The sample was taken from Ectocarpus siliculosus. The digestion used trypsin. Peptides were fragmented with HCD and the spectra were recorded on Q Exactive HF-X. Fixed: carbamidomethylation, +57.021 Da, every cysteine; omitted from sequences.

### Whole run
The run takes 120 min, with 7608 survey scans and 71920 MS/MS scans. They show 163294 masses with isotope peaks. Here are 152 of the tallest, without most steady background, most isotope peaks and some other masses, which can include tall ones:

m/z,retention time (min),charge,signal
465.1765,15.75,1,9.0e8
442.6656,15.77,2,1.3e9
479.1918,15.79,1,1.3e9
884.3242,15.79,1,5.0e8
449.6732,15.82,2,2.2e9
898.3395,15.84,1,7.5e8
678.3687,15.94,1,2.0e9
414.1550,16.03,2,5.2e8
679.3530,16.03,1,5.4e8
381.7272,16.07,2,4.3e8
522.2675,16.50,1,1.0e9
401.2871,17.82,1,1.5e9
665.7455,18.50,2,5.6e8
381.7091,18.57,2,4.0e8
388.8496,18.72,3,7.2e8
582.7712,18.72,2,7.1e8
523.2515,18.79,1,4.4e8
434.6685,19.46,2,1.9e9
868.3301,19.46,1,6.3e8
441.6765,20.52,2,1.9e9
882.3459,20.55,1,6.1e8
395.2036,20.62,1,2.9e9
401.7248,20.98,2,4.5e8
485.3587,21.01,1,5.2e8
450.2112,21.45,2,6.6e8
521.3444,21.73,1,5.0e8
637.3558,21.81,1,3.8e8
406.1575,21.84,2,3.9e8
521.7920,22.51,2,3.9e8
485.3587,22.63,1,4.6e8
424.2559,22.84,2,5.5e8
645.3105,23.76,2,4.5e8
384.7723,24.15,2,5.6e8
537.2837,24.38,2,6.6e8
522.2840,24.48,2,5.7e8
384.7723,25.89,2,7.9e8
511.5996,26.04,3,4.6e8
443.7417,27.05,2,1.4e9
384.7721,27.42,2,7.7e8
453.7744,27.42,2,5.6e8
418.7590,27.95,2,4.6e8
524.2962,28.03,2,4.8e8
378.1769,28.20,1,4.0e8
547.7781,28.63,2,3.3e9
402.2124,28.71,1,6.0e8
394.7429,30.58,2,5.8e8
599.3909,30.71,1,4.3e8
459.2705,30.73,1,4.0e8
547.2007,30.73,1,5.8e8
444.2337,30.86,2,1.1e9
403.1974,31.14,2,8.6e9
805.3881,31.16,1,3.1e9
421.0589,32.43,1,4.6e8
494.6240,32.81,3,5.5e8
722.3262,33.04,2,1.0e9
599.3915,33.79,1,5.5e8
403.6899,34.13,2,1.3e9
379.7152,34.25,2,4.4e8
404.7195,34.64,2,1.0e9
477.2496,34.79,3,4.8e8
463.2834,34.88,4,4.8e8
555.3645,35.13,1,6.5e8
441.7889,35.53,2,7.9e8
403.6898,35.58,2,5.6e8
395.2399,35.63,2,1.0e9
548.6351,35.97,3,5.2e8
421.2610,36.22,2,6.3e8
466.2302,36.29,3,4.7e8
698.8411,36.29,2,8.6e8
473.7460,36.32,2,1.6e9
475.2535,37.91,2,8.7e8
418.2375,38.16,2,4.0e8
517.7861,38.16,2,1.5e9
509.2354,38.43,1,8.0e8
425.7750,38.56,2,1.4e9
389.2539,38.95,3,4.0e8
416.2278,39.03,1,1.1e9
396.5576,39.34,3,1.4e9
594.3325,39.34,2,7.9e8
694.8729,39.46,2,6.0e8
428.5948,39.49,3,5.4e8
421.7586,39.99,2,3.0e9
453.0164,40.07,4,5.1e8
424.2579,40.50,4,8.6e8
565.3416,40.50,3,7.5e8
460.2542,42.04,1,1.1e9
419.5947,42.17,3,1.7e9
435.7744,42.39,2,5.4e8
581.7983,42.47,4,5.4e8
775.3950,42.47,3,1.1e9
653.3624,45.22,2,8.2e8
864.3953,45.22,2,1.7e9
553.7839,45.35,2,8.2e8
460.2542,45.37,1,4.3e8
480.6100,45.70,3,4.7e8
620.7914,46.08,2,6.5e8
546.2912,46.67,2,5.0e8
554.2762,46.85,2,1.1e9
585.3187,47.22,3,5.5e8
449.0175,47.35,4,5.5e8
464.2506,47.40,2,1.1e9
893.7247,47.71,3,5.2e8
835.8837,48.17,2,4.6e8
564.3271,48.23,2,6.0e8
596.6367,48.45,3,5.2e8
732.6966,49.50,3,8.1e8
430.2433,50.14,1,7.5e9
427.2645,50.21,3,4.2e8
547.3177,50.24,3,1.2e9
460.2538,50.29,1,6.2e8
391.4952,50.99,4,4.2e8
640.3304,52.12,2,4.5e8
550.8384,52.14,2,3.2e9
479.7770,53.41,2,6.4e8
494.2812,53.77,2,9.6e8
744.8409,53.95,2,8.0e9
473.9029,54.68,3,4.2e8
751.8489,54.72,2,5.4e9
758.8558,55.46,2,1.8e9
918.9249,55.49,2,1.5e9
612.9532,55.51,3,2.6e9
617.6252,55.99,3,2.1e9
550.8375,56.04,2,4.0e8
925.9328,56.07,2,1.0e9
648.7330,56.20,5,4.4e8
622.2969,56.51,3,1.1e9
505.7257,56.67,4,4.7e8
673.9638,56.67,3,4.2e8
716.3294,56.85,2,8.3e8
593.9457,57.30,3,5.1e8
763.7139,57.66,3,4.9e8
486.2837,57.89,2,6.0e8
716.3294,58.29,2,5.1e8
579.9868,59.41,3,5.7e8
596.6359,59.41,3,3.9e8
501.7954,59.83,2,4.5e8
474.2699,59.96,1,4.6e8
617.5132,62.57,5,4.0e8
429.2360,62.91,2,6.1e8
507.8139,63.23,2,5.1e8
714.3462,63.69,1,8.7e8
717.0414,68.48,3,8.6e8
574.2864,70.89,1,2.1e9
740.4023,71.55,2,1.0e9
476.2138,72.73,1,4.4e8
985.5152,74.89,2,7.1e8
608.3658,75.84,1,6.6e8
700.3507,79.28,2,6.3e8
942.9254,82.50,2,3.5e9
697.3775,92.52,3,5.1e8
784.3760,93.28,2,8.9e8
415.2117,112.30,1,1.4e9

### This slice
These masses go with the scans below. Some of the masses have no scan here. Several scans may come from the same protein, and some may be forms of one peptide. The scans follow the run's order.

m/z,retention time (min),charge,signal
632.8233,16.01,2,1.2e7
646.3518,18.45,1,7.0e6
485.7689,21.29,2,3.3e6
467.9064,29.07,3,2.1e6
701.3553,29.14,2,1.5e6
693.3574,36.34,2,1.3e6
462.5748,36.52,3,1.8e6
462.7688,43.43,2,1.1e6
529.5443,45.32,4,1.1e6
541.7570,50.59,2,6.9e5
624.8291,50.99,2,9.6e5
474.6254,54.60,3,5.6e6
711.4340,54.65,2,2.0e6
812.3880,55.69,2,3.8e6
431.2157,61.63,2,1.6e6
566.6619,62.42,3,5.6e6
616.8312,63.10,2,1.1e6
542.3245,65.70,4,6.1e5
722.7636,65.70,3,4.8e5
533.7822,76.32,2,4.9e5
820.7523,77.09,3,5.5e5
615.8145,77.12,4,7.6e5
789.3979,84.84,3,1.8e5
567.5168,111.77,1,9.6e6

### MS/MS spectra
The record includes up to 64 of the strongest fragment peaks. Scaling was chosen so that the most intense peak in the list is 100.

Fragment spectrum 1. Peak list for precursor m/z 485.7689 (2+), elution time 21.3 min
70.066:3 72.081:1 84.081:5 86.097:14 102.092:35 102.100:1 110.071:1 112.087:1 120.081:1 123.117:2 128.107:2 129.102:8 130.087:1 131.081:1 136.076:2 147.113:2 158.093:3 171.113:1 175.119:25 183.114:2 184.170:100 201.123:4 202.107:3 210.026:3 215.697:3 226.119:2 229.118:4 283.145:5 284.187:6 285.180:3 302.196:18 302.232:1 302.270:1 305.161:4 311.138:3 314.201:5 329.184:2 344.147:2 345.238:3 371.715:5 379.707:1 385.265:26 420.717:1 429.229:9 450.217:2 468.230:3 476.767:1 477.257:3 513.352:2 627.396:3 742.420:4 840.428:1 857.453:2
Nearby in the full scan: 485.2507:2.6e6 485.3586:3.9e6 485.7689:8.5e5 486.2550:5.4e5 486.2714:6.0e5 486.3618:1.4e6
Peaks accounted for: 175.119 -> y1 +R, 513.352 -> y4 +KPL, 627.396 -> y5 +N, 314.201 -> y5^2+, 742.420 -> y6 +D, 371.715 -> y6^2+, 857.453 -> y7 +D, 429.229 -> y7^2+, 229.118 -> b2 +LD, 344.147 -> b3 +D, 158.093 -> y1-NH3, 840.428 -> y7-NH3, 420.717 -> y7-NH3^2+, 201.123 -> a2, 476.767 -> precursor-H2O^2+, 477.257 -> precursor-NH3^2+, 70.066 -> P immonium, 84.081 -> K-NH3 immonium, 86.097 -> L/I immonium, 112.087 -> R-NH3 immonium
Likeliest peptide: LDDNKPLR (prob. 98%)
Source protein: Isocitrate dehydrogenase [NADP] (Esi_0048_0101, D7G2Q2)

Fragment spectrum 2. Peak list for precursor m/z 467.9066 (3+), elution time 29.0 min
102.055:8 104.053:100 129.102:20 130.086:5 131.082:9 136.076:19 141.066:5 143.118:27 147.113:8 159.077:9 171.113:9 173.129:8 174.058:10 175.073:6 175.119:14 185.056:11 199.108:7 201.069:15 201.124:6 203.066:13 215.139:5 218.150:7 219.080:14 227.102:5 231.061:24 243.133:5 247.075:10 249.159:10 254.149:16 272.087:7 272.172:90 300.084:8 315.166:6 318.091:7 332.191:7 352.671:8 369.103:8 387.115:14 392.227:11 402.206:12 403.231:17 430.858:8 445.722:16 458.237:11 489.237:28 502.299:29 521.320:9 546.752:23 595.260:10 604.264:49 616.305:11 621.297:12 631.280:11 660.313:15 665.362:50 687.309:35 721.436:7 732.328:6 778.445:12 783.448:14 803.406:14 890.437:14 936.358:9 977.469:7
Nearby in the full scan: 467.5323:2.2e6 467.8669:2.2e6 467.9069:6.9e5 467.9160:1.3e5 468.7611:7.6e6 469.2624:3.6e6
Peaks accounted for: 147.113 -> y1 +K, 660.313 -> y6, 616.305 -> y11^2+, 171.113 -> b2 +AV, 129.102 -> y1-H2O, 130.086 -> y1-NH3, 143.118 -> a2, 102.055 -> E immonium, 104.053 -> M immonium
Likeliest peptide: AVIETVEAGHM[Oxidation]TK (prob. 90%)
Source protein: Isocitrate dehydrogenase [NADP] (Esi_0048_0101, D7G2Q2)
Likely co-fragmented peptide: GTIYVANAK (2+, m/z 468.76): 159.077 -> b2, 218.150 -> y2, 332.191 -> y3, 403.231 -> y4, 502.299 -> y5, 665.362 -> y6, 778.445 -> y7

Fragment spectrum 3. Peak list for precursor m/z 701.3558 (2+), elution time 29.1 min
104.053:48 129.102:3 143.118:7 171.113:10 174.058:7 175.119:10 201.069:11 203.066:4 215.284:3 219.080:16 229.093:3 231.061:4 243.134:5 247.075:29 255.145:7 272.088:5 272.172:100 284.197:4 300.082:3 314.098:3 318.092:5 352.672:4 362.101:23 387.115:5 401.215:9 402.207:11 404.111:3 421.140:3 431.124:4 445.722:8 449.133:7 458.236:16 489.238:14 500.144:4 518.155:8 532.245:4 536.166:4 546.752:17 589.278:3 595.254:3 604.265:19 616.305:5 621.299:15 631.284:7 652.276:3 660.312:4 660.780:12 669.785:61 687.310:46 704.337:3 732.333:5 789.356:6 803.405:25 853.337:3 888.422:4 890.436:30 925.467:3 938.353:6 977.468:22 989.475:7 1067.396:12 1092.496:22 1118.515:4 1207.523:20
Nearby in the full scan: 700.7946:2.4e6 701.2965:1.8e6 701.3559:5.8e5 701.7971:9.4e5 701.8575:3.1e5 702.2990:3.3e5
The same neutral mass as scan 2, at another charge and at about the same time. Recurring here: scan 2's b2, y6 and y11^2+.
Peaks accounted for: 589.278 -> y5, 660.312 -> y6 +A, 789.356 -> y7 +E, 888.422 -> y8 +V, 989.475 -> y9 +T, 1118.515 -> y10 +E, 616.305 -> y11^2+ +I, 171.113 -> b2 +AV, 284.197 -> b3 +I, 129.102 -> y1-H2O, 925.467 -> y9-CH4SO, 143.118 -> a2, 104.053 -> M immonium
Likeliest peptide: AVIETVEAGHM[Oxidation]TK (prob. 90%)
Source protein: Isocitrate dehydrogenase [NADP] (Esi_0048_0101, D7G2Q2)

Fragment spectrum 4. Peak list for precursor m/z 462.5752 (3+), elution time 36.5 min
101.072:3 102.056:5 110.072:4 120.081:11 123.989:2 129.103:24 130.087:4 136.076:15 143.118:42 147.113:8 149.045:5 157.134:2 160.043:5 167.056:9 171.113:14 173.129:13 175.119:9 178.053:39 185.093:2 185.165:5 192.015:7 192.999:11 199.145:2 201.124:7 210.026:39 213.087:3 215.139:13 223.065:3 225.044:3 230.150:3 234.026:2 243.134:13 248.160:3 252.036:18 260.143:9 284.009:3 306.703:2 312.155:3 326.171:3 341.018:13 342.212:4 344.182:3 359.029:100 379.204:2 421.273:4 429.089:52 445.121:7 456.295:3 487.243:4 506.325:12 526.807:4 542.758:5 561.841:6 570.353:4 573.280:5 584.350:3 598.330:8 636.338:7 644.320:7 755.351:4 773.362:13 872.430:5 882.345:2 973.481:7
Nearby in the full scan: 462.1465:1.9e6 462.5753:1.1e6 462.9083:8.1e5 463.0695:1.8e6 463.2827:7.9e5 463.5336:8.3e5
Relative to scan 3, the neutral mass is about 15.99 Da lighter. Shared peaks include scan 3's b2. Moved by the same mass: scan 3's y5 to 573.280, y6 to 644.320, y7 to 773.362, y8 to 872.430, y9 to 973.481.
Peaks accounted for: 147.113 -> y1 +K, 248.160 -> y2 +T, 379.204 -> y3 +M, 573.280 -> y5 +GH, 644.320 -> y6 +A, 773.362 -> y7 +E, 872.430 -> y8 +V, 973.481 -> y9 +T, 487.243 -> y9^2+, 171.113 -> b2 +AV, 129.103 -> y1-H2O, 130.087 -> y1-NH3, 230.150 -> y2-H2O, 755.351 -> y7-H2O, 542.758 -> y10-H2O^2+, 143.118 -> a2, 326.171 -> internal IET-H2O, 344.182 -> internal IET, 102.056 -> E immonium, 110.072 -> H immonium
Likeliest peptide: AVIETVEAGHMTK (prob. 99%)
Source protein: Isocitrate dehydrogenase [NADP] (Esi_0048_0101, D7G2Q2)

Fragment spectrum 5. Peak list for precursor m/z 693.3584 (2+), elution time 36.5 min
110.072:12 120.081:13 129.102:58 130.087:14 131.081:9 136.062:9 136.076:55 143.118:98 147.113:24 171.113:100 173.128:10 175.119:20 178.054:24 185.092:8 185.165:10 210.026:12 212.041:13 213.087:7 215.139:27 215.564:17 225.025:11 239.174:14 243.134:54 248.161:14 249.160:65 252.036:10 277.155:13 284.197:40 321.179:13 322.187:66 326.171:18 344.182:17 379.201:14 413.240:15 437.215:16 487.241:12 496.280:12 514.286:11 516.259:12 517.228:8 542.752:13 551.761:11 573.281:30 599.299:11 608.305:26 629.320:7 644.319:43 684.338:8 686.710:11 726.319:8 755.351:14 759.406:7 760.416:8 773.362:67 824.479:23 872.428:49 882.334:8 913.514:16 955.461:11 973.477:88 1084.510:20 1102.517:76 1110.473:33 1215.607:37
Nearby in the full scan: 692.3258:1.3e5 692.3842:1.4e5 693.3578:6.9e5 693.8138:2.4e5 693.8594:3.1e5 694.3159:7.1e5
Same neutral mass as scan 4, in a different charge state and at about the same time. The peaks in common include that scan's y2, y3, y5, y6, y7, y8, y9 and y9^2+.
Peaks accounted for: 147.113 -> y1 +K, 248.161 -> y2 +T, 379.201 -> y3 +M, 516.259 -> y4 +H, 573.281 -> y5 +G, 644.319 -> y6 +A, 773.362 -> y7 +E, 872.428 -> y8 +V, 973.477 -> y9 +T, 487.241 -> y9^2+, 1102.517 -> y10 +E, 551.761 -> y10^2+, 1215.607 -> y11 +I, 608.305 -> y11^2+, 171.113 -> b2 +AV, 284.197 -> b3 +I, 413.240 -> b4 +E, 514.286 -> b5 +T, 129.102 -> y1-H2O, 130.087 -> y1-NH3, 755.351 -> y7-H2O, 955.461 -> y9-H2O, 1084.510 -> y10-H2O, 542.752 -> y10-H2O^2+, 599.299 -> y11-H2O^2+, 496.280 -> b5-H2O, 143.118 -> a2, 215.139 -> internal IE-CO, 243.134 -> internal IE, 326.171 -> internal IET-H2O, 344.182 -> internal IET, 110.072 -> H immonium
Likeliest peptide: AVIETVEAGHMTK (prob. 99%)
Source protein: Isocitrate dehydrogenase [NADP] (Esi_0048_0101, D7G2Q2)

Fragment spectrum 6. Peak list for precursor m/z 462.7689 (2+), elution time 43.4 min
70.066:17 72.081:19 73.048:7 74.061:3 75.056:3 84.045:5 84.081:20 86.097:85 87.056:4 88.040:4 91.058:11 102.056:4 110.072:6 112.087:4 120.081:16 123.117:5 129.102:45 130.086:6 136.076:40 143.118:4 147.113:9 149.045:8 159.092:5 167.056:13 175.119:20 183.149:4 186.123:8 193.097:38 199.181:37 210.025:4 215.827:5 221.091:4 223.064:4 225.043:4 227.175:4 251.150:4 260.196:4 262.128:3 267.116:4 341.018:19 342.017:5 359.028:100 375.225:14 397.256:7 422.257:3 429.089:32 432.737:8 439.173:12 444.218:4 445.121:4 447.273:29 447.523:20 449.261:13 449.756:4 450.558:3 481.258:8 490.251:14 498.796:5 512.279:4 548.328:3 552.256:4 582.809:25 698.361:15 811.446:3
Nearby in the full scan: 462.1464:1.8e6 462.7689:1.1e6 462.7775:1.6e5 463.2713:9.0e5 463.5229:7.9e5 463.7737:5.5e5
Peaks accounted for: 147.113 -> y1 +K, 260.196 -> y2 +I, 397.256 -> y3 +H, 512.279 -> y4 +D, 698.361 -> y5 +W, 811.446 -> y6 +I, 227.175 -> b2 +II, 129.102 -> y1-H2O, 130.086 -> y1-NH3, 199.181 -> a2, 439.173 -> internal WDH, 552.256 -> internal IWDH, 84.081 -> K-NH3 immonium, 86.097 -> L/I immonium, 88.040 -> D immonium, 110.072 -> H immonium, 159.092 -> W immonium
Likeliest peptide: IIWDHIK (prob. 99%)
Source protein: Isocitrate dehydrogenase [NADP] (Esi_0048_0101, D7G2Q2)

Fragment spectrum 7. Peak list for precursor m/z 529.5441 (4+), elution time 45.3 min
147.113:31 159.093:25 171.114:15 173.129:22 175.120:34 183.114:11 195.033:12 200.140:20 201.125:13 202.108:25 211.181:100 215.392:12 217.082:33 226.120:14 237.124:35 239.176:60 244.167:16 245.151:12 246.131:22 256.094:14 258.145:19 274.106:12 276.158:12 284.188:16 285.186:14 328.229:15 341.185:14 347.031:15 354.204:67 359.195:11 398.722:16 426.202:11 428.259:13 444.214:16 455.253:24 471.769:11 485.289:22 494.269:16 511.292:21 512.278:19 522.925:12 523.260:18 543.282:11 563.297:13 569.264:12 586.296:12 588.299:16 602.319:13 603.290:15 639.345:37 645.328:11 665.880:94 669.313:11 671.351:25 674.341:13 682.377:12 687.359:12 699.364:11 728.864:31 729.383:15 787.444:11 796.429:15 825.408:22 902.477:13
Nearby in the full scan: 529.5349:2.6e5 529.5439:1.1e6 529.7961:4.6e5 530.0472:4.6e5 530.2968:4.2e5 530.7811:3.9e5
Peaks accounted for: 147.113 -> y1 +K, 276.158 -> y2 +E, 665.880 -> y11^2+, 639.345 -> y16^3+, 200.140 -> b2 +AK, 428.259 -> b4 +LD, 543.282 -> b5 +D, 258.145 -> y2-H2O, 183.114 -> b2-NH3
Likeliest peptide: AKLDDNKPLRVFTNNLEK (prob. 80%)
Source protein: Isocitrate dehydrogenase [NADP] (Esi_0048_0101, D7G2Q2), if the peptide is right

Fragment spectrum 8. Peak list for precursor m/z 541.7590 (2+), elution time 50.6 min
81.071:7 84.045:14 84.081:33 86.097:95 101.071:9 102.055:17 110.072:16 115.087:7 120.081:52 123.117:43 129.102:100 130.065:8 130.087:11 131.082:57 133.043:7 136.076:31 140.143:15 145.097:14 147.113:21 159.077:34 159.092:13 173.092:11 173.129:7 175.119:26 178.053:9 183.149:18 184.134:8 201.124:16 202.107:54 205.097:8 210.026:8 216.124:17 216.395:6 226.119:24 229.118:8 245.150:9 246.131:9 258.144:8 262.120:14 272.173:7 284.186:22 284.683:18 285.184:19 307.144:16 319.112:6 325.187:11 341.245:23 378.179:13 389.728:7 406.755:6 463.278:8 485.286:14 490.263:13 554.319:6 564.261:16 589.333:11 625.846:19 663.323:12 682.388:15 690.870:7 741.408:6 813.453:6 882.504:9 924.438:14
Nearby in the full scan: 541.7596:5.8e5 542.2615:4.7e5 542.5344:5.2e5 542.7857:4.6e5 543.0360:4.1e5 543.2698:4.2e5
Peaks accounted for: 147.113 -> y1 +K, 307.144 -> y2 +C, 378.179 -> y3 +A, 564.261 -> y4 +W, 663.323 -> y5 +V, 924.438 -> y8 +GGF, 159.077 -> b2 +SA, 129.102 -> y1-H2O, 130.087 -> y1-NH3, 131.082 -> a2, 262.120 -> internal GGF, 84.081 -> K-NH3 immonium, 120.081 -> F immonium, 133.043 -> C(cam) immonium, 159.092 -> W immonium
Likeliest peptide: SAGGFVWACK (prob. 99%)
Source protein: Isocitrate dehydrogenase [NADP] (Esi_0048_0101, D7G2Q2)

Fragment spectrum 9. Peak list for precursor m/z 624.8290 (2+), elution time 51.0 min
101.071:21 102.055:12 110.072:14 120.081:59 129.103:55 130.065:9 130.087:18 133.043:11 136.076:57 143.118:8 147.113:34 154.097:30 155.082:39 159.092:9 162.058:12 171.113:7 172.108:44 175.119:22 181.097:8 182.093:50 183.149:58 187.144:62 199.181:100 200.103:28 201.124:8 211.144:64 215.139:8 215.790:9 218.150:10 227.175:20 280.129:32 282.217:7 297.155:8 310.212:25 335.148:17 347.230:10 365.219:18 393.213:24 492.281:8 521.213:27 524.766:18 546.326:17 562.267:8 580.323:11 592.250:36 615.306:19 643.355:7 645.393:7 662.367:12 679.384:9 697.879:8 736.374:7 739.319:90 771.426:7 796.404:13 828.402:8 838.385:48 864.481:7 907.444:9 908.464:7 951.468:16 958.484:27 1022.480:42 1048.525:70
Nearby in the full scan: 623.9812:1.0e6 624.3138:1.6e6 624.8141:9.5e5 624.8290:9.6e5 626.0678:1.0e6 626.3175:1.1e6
Peaks accounted for: 147.113 -> y1 +K, 347.230 -> y3 +SL, 546.326 -> y5 +AQ, 645.393 -> y6 +V, 1022.480 -> y9 +DDM[Oxidation], 227.175 -> b2 +LI, 129.103 -> y1-H2O, 130.087 -> y1-NH3, 958.484 -> y9-CH4SO, 199.181 -> a2, 101.071 -> Q immonium
Likeliest peptide: LIDDM[Oxidation]VAQSLK (prob. 99%)
Source protein: Isocitrate dehydrogenase [NADP] (Esi_0048_0101, D7G2Q2)
Likely co-fragmented peptide: QAPLVFAGECR (2+, m/z 624.31): 175.119 -> y1, 200.103 -> b2, 297.155 -> b3, 335.148 -> y2, 521.213 -> y4, 592.250 -> y5, 739.319 -> y6, 838.385 -> y7, 951.468 -> y8, 1048.525 -> y9

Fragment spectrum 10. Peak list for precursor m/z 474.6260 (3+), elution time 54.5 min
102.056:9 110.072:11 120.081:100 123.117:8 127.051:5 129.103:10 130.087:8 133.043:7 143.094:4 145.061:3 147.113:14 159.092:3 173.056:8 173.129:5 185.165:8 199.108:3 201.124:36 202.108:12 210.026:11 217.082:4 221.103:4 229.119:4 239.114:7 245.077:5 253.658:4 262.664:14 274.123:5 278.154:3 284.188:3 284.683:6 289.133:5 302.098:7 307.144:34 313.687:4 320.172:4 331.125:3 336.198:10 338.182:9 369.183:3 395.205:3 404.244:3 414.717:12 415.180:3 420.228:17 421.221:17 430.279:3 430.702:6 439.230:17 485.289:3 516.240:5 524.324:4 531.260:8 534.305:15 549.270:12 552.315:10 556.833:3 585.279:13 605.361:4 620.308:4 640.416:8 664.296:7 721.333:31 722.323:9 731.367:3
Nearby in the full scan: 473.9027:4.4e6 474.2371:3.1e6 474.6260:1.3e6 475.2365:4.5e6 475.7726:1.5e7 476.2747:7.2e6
Peaks accounted for: 430.279 -> y4, 640.416 -> y6 +PI, 556.833 -> y10^2+, 605.361 -> y11^2+ +P, 185.165 -> a2, 159.092 -> W immonium
Likeliest peptide: IVPGWTKPIVVGR (prob. 90%)
Source protein: Isocitrate dehydrogenase [NADP] (Esi_0048_0101, D7G2Q2)
Likely co-fragmented peptide: SLHTLFGDELCK (3+, m/z 473.90): 147.113 -> y1, 201.124 -> b2, 307.144 -> y2, 338.182 -> b3, 420.228 -> y3, 439.230 -> b4, 549.270 -> y4, 552.315 -> b5, 664.296 -> y5

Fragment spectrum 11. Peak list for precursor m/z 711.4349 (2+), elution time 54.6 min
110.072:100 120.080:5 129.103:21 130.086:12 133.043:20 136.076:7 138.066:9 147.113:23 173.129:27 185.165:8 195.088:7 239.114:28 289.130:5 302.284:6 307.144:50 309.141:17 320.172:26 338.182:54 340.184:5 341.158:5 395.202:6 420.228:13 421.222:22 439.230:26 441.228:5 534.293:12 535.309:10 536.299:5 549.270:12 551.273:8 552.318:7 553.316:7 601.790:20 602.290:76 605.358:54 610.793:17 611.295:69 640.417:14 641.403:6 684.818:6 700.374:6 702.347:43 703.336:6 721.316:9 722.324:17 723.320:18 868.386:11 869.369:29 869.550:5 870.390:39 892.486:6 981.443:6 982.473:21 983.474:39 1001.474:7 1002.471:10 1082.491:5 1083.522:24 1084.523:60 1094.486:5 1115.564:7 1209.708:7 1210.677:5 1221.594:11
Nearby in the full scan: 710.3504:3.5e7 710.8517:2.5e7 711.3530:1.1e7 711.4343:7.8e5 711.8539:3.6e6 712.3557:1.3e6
Peaks accounted for: 640.417 -> y6, 869.550 -> y8 +TK, 1209.708 -> y11 +PGW, 605.358 -> y11^2+, 553.316 -> b5, 535.309 -> b5-H2O, 185.165 -> a2
Likeliest peptide: IVPGWTKPIVVGR (prob. 90%)
Source protein: Isocitrate dehydrogenase [NADP] (Esi_0048_0101, D7G2Q2)
Likely co-fragmented peptide: SLHTLFGDELCK (2+, m/z 710.35): 147.113 -> y1, 307.144 -> y2, 338.182 -> b3, 420.228 -> y3, 439.230 -> b4, 549.270 -> y4, 721.316 -> y6, 868.386 -> y7

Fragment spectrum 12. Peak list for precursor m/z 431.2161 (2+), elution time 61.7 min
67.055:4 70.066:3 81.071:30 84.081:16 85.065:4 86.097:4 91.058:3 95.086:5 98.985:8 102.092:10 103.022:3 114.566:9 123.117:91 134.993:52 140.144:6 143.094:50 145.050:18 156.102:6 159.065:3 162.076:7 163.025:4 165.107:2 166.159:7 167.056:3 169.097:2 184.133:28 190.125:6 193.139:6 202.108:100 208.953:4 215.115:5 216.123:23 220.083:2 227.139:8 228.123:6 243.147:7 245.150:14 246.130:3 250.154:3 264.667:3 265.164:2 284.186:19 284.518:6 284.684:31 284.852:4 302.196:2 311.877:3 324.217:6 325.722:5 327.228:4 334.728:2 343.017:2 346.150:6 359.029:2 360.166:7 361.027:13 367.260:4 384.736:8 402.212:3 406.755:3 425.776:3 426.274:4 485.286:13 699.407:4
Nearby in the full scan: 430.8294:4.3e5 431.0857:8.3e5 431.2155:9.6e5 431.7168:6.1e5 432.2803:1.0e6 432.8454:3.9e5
Peaks accounted for: nothing assigned
Likeliest peptide: unknown

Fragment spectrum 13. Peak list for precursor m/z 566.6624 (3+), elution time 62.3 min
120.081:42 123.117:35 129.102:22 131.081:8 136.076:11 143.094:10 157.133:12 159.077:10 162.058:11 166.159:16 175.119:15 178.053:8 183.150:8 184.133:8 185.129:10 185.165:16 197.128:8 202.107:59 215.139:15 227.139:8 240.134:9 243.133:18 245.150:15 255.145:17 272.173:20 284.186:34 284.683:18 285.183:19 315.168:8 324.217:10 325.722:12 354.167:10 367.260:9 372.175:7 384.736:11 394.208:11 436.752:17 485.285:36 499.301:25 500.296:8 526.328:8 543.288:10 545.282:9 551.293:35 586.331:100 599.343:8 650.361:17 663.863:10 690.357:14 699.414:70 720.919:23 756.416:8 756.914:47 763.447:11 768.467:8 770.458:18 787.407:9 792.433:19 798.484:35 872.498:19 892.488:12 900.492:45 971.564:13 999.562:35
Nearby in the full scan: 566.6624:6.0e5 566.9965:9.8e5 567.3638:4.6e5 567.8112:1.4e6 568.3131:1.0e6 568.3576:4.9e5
Peaks accounted for: 175.119 -> y1 +R, 272.173 -> y2 +P, 499.301 -> y4 +NI, 586.331 -> y5 +S, 699.414 -> y6 +I, 798.484 -> y7 +V, 720.919 -> y12^2+, 770.458 -> y13^2+ +V, 159.077 -> b2 +GT, 690.357 -> b6, 787.407 -> b7 +P, 394.208 -> b7^2+, 900.492 -> b8 +I, 999.562 -> b9 +V, 255.145 -> y2-NH3, 240.134 -> b3-H2O, 131.081 -> a2, 872.498 -> a8, 971.564 -> a9, 315.168 -> internal ISN, 120.081 -> F immonium
Likeliest peptide: GTVFREPIVISNIPR (prob. 99%)
Source protein: Isocitrate dehydrogenase [NADP] (Esi_0048_0101, D7G2Q2)

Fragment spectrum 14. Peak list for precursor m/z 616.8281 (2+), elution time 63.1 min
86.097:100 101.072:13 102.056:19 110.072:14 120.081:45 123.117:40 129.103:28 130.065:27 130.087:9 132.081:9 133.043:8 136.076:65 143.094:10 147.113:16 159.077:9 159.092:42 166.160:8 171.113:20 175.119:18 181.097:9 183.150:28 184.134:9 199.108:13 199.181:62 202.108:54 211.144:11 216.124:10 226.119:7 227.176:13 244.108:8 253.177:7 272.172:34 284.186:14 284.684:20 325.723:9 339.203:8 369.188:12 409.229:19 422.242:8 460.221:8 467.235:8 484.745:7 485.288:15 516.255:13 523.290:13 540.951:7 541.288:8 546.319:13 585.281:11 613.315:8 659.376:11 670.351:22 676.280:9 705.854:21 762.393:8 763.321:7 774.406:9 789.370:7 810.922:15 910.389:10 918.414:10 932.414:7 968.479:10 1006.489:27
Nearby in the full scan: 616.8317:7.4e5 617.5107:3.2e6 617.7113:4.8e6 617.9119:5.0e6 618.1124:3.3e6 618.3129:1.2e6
Peaks accounted for: 147.113 -> y1 +K, 546.319 -> y5, 1006.489 -> y9, 227.176 -> b2 +LI, 129.103 -> y1-H2O, 130.087 -> y1-NH3, 199.181 -> a2, 86.097 -> L/I immonium, 101.072 -> Q immonium
Likeliest peptide: LIDDMVAQSLK (prob. 25%)
Source protein: Isocitrate dehydrogenase [NADP] (Esi_0048_0101, D7G2Q2), if the peptide is right

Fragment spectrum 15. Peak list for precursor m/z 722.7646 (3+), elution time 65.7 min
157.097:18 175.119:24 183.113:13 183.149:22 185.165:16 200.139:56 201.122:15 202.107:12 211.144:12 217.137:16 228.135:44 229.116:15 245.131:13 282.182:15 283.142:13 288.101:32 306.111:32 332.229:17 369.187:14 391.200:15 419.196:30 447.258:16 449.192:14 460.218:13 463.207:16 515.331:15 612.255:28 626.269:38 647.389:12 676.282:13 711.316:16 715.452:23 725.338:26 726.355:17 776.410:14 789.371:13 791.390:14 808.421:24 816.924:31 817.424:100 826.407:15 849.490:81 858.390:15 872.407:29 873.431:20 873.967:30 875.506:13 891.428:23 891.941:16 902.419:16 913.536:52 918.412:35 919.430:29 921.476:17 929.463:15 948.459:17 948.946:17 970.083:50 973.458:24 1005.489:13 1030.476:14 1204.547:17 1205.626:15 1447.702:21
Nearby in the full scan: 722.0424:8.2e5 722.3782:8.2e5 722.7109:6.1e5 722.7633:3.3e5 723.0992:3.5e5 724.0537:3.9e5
Peaks accounted for: 175.119 -> y1 +R, 647.389 -> y11^2+, 849.490 -> y15^2+, 913.536 -> y16^2+ +K, 970.083 -> y17^2+ +L, 228.135 -> b2 +NI, 200.139 -> a2
Likeliest peptide: NILKGTVFREPIVISNIPR (prob. 90%)
Source protein: Isocitrate dehydrogenase [NADP] (Esi_0048_0101, D7G2Q2)

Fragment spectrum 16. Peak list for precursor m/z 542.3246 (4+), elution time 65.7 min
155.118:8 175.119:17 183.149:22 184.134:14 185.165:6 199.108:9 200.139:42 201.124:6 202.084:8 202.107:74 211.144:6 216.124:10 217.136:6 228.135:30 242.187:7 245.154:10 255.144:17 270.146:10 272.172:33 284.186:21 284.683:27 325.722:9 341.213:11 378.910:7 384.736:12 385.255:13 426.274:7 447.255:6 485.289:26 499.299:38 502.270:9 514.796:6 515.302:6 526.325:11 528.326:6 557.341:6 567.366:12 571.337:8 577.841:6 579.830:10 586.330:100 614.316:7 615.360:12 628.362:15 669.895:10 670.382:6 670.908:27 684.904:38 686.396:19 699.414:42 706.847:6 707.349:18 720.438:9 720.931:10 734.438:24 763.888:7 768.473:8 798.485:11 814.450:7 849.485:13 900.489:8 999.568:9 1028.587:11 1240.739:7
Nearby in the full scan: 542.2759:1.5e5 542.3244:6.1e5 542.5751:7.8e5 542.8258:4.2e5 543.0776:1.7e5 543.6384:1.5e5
Same neutral mass as scan 15, at another charge and at about the same time. Recurring here: scan 15's b2, y1 and y15^2+.
Peaks accounted for: 175.119 -> y1 +R, 272.172 -> y2 +P, 385.255 -> y3 +I, 499.299 -> y4 +N, 586.330 -> y5 +S, 699.414 -> y6 +I, 798.485 -> y7 +V, 720.931 -> y12^2+, 849.485 -> y15^2+ +GTV, 228.135 -> b2 +NI, 341.213 -> b3 +L, 579.830 -> b10^2+, 628.362 -> b11^2+ +P, 684.904 -> b12^2+ +I, 734.438 -> b13^2+ +V, 255.144 -> y2-NH3, 200.139 -> a2, 183.149 -> internal PI-CO, 201.124 -> internal TV, 202.084 -> internal SN, 211.144 -> internal PI, 242.187 -> internal LK
Likeliest peptide: NILKGTVFREPIVISNIPR (prob. 99%)
Source protein: Isocitrate dehydrogenase [NADP] (Esi_0048_0101, D7G2Q2)

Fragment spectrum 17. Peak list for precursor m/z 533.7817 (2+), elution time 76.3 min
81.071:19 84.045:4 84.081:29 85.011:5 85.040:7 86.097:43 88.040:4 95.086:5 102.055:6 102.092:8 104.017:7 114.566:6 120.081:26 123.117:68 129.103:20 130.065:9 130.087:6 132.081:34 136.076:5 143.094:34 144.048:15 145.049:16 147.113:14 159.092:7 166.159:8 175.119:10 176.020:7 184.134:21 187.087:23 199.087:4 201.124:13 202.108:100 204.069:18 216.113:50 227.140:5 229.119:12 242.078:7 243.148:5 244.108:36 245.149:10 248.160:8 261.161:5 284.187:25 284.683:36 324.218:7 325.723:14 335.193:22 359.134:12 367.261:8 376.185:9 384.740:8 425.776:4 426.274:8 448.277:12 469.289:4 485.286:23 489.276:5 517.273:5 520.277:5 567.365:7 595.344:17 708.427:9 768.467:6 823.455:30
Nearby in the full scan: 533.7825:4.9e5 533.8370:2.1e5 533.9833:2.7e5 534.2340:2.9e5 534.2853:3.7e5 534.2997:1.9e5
Peaks accounted for: 147.113 -> y1 +K, 248.160 -> y2 +T, 335.193 -> y3 +S, 448.277 -> y4 +L, 595.344 -> y5 +F, 708.427 -> y6 +L, 823.455 -> y7 +D, 244.108 -> b2 +GW, 359.134 -> b3 +D, 129.103 -> y1-H2O, 130.087 -> y1-NH3, 216.113 -> a2, 376.185 -> internal DLF, 84.081 -> K-NH3 immonium, 86.097 -> L/I immonium, 88.040 -> D immonium, 120.081 -> F immonium, 159.092 -> W immonium
Likeliest peptide: GWDLFLSTK (prob. 99%)
Source protein: Isocitrate dehydrogenase [NADP] (Esi_0048_0101, D7G2Q2)

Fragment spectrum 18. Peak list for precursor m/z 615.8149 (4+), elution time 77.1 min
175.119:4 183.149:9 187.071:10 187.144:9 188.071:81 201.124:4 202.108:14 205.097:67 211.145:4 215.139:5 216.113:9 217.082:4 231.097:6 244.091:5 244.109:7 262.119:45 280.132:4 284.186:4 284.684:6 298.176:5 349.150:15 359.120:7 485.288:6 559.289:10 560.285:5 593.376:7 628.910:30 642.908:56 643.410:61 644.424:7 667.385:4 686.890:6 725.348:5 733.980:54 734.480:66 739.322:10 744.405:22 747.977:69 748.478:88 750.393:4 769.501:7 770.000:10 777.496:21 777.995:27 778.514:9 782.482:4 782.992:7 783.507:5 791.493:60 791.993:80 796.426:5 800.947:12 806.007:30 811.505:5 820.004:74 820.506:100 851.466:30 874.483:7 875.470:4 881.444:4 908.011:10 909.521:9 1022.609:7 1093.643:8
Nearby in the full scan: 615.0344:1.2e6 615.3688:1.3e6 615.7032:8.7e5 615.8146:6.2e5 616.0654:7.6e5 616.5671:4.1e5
Peaks accounted for: 667.385 -> y6, 796.426 -> y7 +E, 909.521 -> y8 +L, 1022.609 -> y9 +I, 1093.643 -> y10 +A, 686.890 -> y13^2+ +AAH, 744.405 -> y14^2+ +D, 800.947 -> y15^2+ +I, 851.466 -> y16^2+ +T, 908.011 -> y17^2+ +I, 187.071 -> b2 +DA
Likeliest peptide: DATDDQITIDAAHAILEHNVGIK (prob. 90%)
Source protein: Isocitrate dehydrogenase [NADP] (Esi_0048_0101, D7G2Q2)

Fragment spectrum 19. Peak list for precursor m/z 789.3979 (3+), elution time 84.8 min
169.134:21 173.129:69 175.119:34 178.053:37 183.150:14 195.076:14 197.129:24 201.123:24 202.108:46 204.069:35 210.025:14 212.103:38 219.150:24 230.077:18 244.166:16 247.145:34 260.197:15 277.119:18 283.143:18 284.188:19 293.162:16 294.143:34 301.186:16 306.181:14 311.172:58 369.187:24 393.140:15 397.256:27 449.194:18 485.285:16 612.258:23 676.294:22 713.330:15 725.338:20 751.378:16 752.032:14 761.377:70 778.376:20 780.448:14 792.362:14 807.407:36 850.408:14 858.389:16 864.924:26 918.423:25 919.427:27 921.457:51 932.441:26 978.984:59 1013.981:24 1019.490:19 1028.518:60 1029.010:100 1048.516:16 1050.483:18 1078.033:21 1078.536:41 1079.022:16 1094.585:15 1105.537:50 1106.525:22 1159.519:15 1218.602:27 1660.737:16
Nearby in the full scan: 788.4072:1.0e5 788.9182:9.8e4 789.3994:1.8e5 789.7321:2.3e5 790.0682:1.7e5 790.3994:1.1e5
Peaks accounted for: 260.197 -> y2 +IK, 397.256 -> y3 +H, 807.407 -> y13^2+, 864.924 -> y14^2+ +D, 921.457 -> y15^2+ +L, 978.984 -> y16^2+ +D, 1028.518 -> y17^2+ +V, 1078.033 -> y18^2+ +V, 212.103 -> b2 +NP, 311.172 -> b3 +V, 778.376 -> b14^2+, 195.076 -> b2-NH3, 293.162 -> b3-H2O, 294.143 -> b3-NH3, 713.330 -> b13-NH3^2+, 1078.536 -> y18^2+ isotope
Likeliest peptide: NPVVDLDGDEMTRIIWDHIK (prob. 90%)
Source protein: Isocitrate dehydrogenase [NADP] (Esi_0048_0101, D7G2Q2)

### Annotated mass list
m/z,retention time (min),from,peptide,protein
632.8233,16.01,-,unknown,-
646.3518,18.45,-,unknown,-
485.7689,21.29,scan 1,LDDNKPLR,Isocitrate dehydrogenase [NADP] (D7G2Q2)
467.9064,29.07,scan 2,AVIETVEAGHM[Oxidation]TK,Isocitrate dehydrogenase [NADP] (D7G2Q2)
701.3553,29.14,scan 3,AVIETVEAGHM[Oxidation]TK,Isocitrate dehydrogenase [NADP] (D7G2Q2)
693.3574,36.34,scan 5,AVIETVEAGHMTK,Isocitrate dehydrogenase [NADP] (D7G2Q2)
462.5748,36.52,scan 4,AVIETVEAGHMTK,Isocitrate dehydrogenase [NADP] (D7G2Q2)
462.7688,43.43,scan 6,IIWDHIK,Isocitrate dehydrogenase [NADP] (D7G2Q2)
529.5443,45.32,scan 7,AKLDDNKPLRVFTNNLEK (uncertain),"Isocitrate dehydrogenase [NADP] (D7G2Q2), if the peptide is right"
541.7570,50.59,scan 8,SAGGFVWACK,Isocitrate dehydrogenase [NADP] (D7G2Q2)
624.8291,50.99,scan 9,LIDDM[Oxidation]VAQSLK,Isocitrate dehydrogenase [NADP] (D7G2Q2)
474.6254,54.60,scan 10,IVPGWTKPIVVGR,Isocitrate dehydrogenase [NADP] (D7G2Q2)
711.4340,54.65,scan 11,IVPGWTKPIVVGR,Isocitrate dehydrogenase [NADP] (D7G2Q2)
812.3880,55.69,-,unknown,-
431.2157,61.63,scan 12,unknown,-
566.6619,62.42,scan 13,GTVFREPIVISNIPR,Isocitrate dehydrogenase [NADP] (D7G2Q2)
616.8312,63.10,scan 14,LIDDMVAQSLK (only a guess),"Isocitrate dehydrogenase [NADP] (D7G2Q2), if the peptide is right"
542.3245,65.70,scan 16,NILKGTVFREPIVISNIPR,Isocitrate dehydrogenase [NADP] (D7G2Q2)
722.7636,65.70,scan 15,NILKGTVFREPIVISNIPR,Isocitrate dehydrogenase [NADP] (D7G2Q2)
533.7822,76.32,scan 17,GWDLFLSTK,Isocitrate dehydrogenase [NADP] (D7G2Q2)
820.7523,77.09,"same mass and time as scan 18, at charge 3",DATDDQITIDAAHAILEHNVGIK,Isocitrate dehydrogenase [NADP] (D7G2Q2)
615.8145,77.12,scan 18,DATDDQITIDAAHAILEHNVGIK,Isocitrate dehydrogenase [NADP] (D7G2Q2)
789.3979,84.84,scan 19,NPVVDLDGDEMTRIIWDHIK,Isocitrate dehydrogenase [NADP] (D7G2Q2)
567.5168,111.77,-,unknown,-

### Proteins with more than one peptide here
- Scans 1, 2, 3, 4, 5, 6, 8, 9, 10, 11, 13, 15, 16, 17, 18 and 19: 11 peptides of Isocitrate dehydrogenase [NADP] (Esi_0048_0101, D7G2Q2). These scans cover residues 50-69, 92-114, 143-174, 245-253, 291-311, 387-394 and 403-415 of its 452 residues. Scans 7 and 14 may belong here too.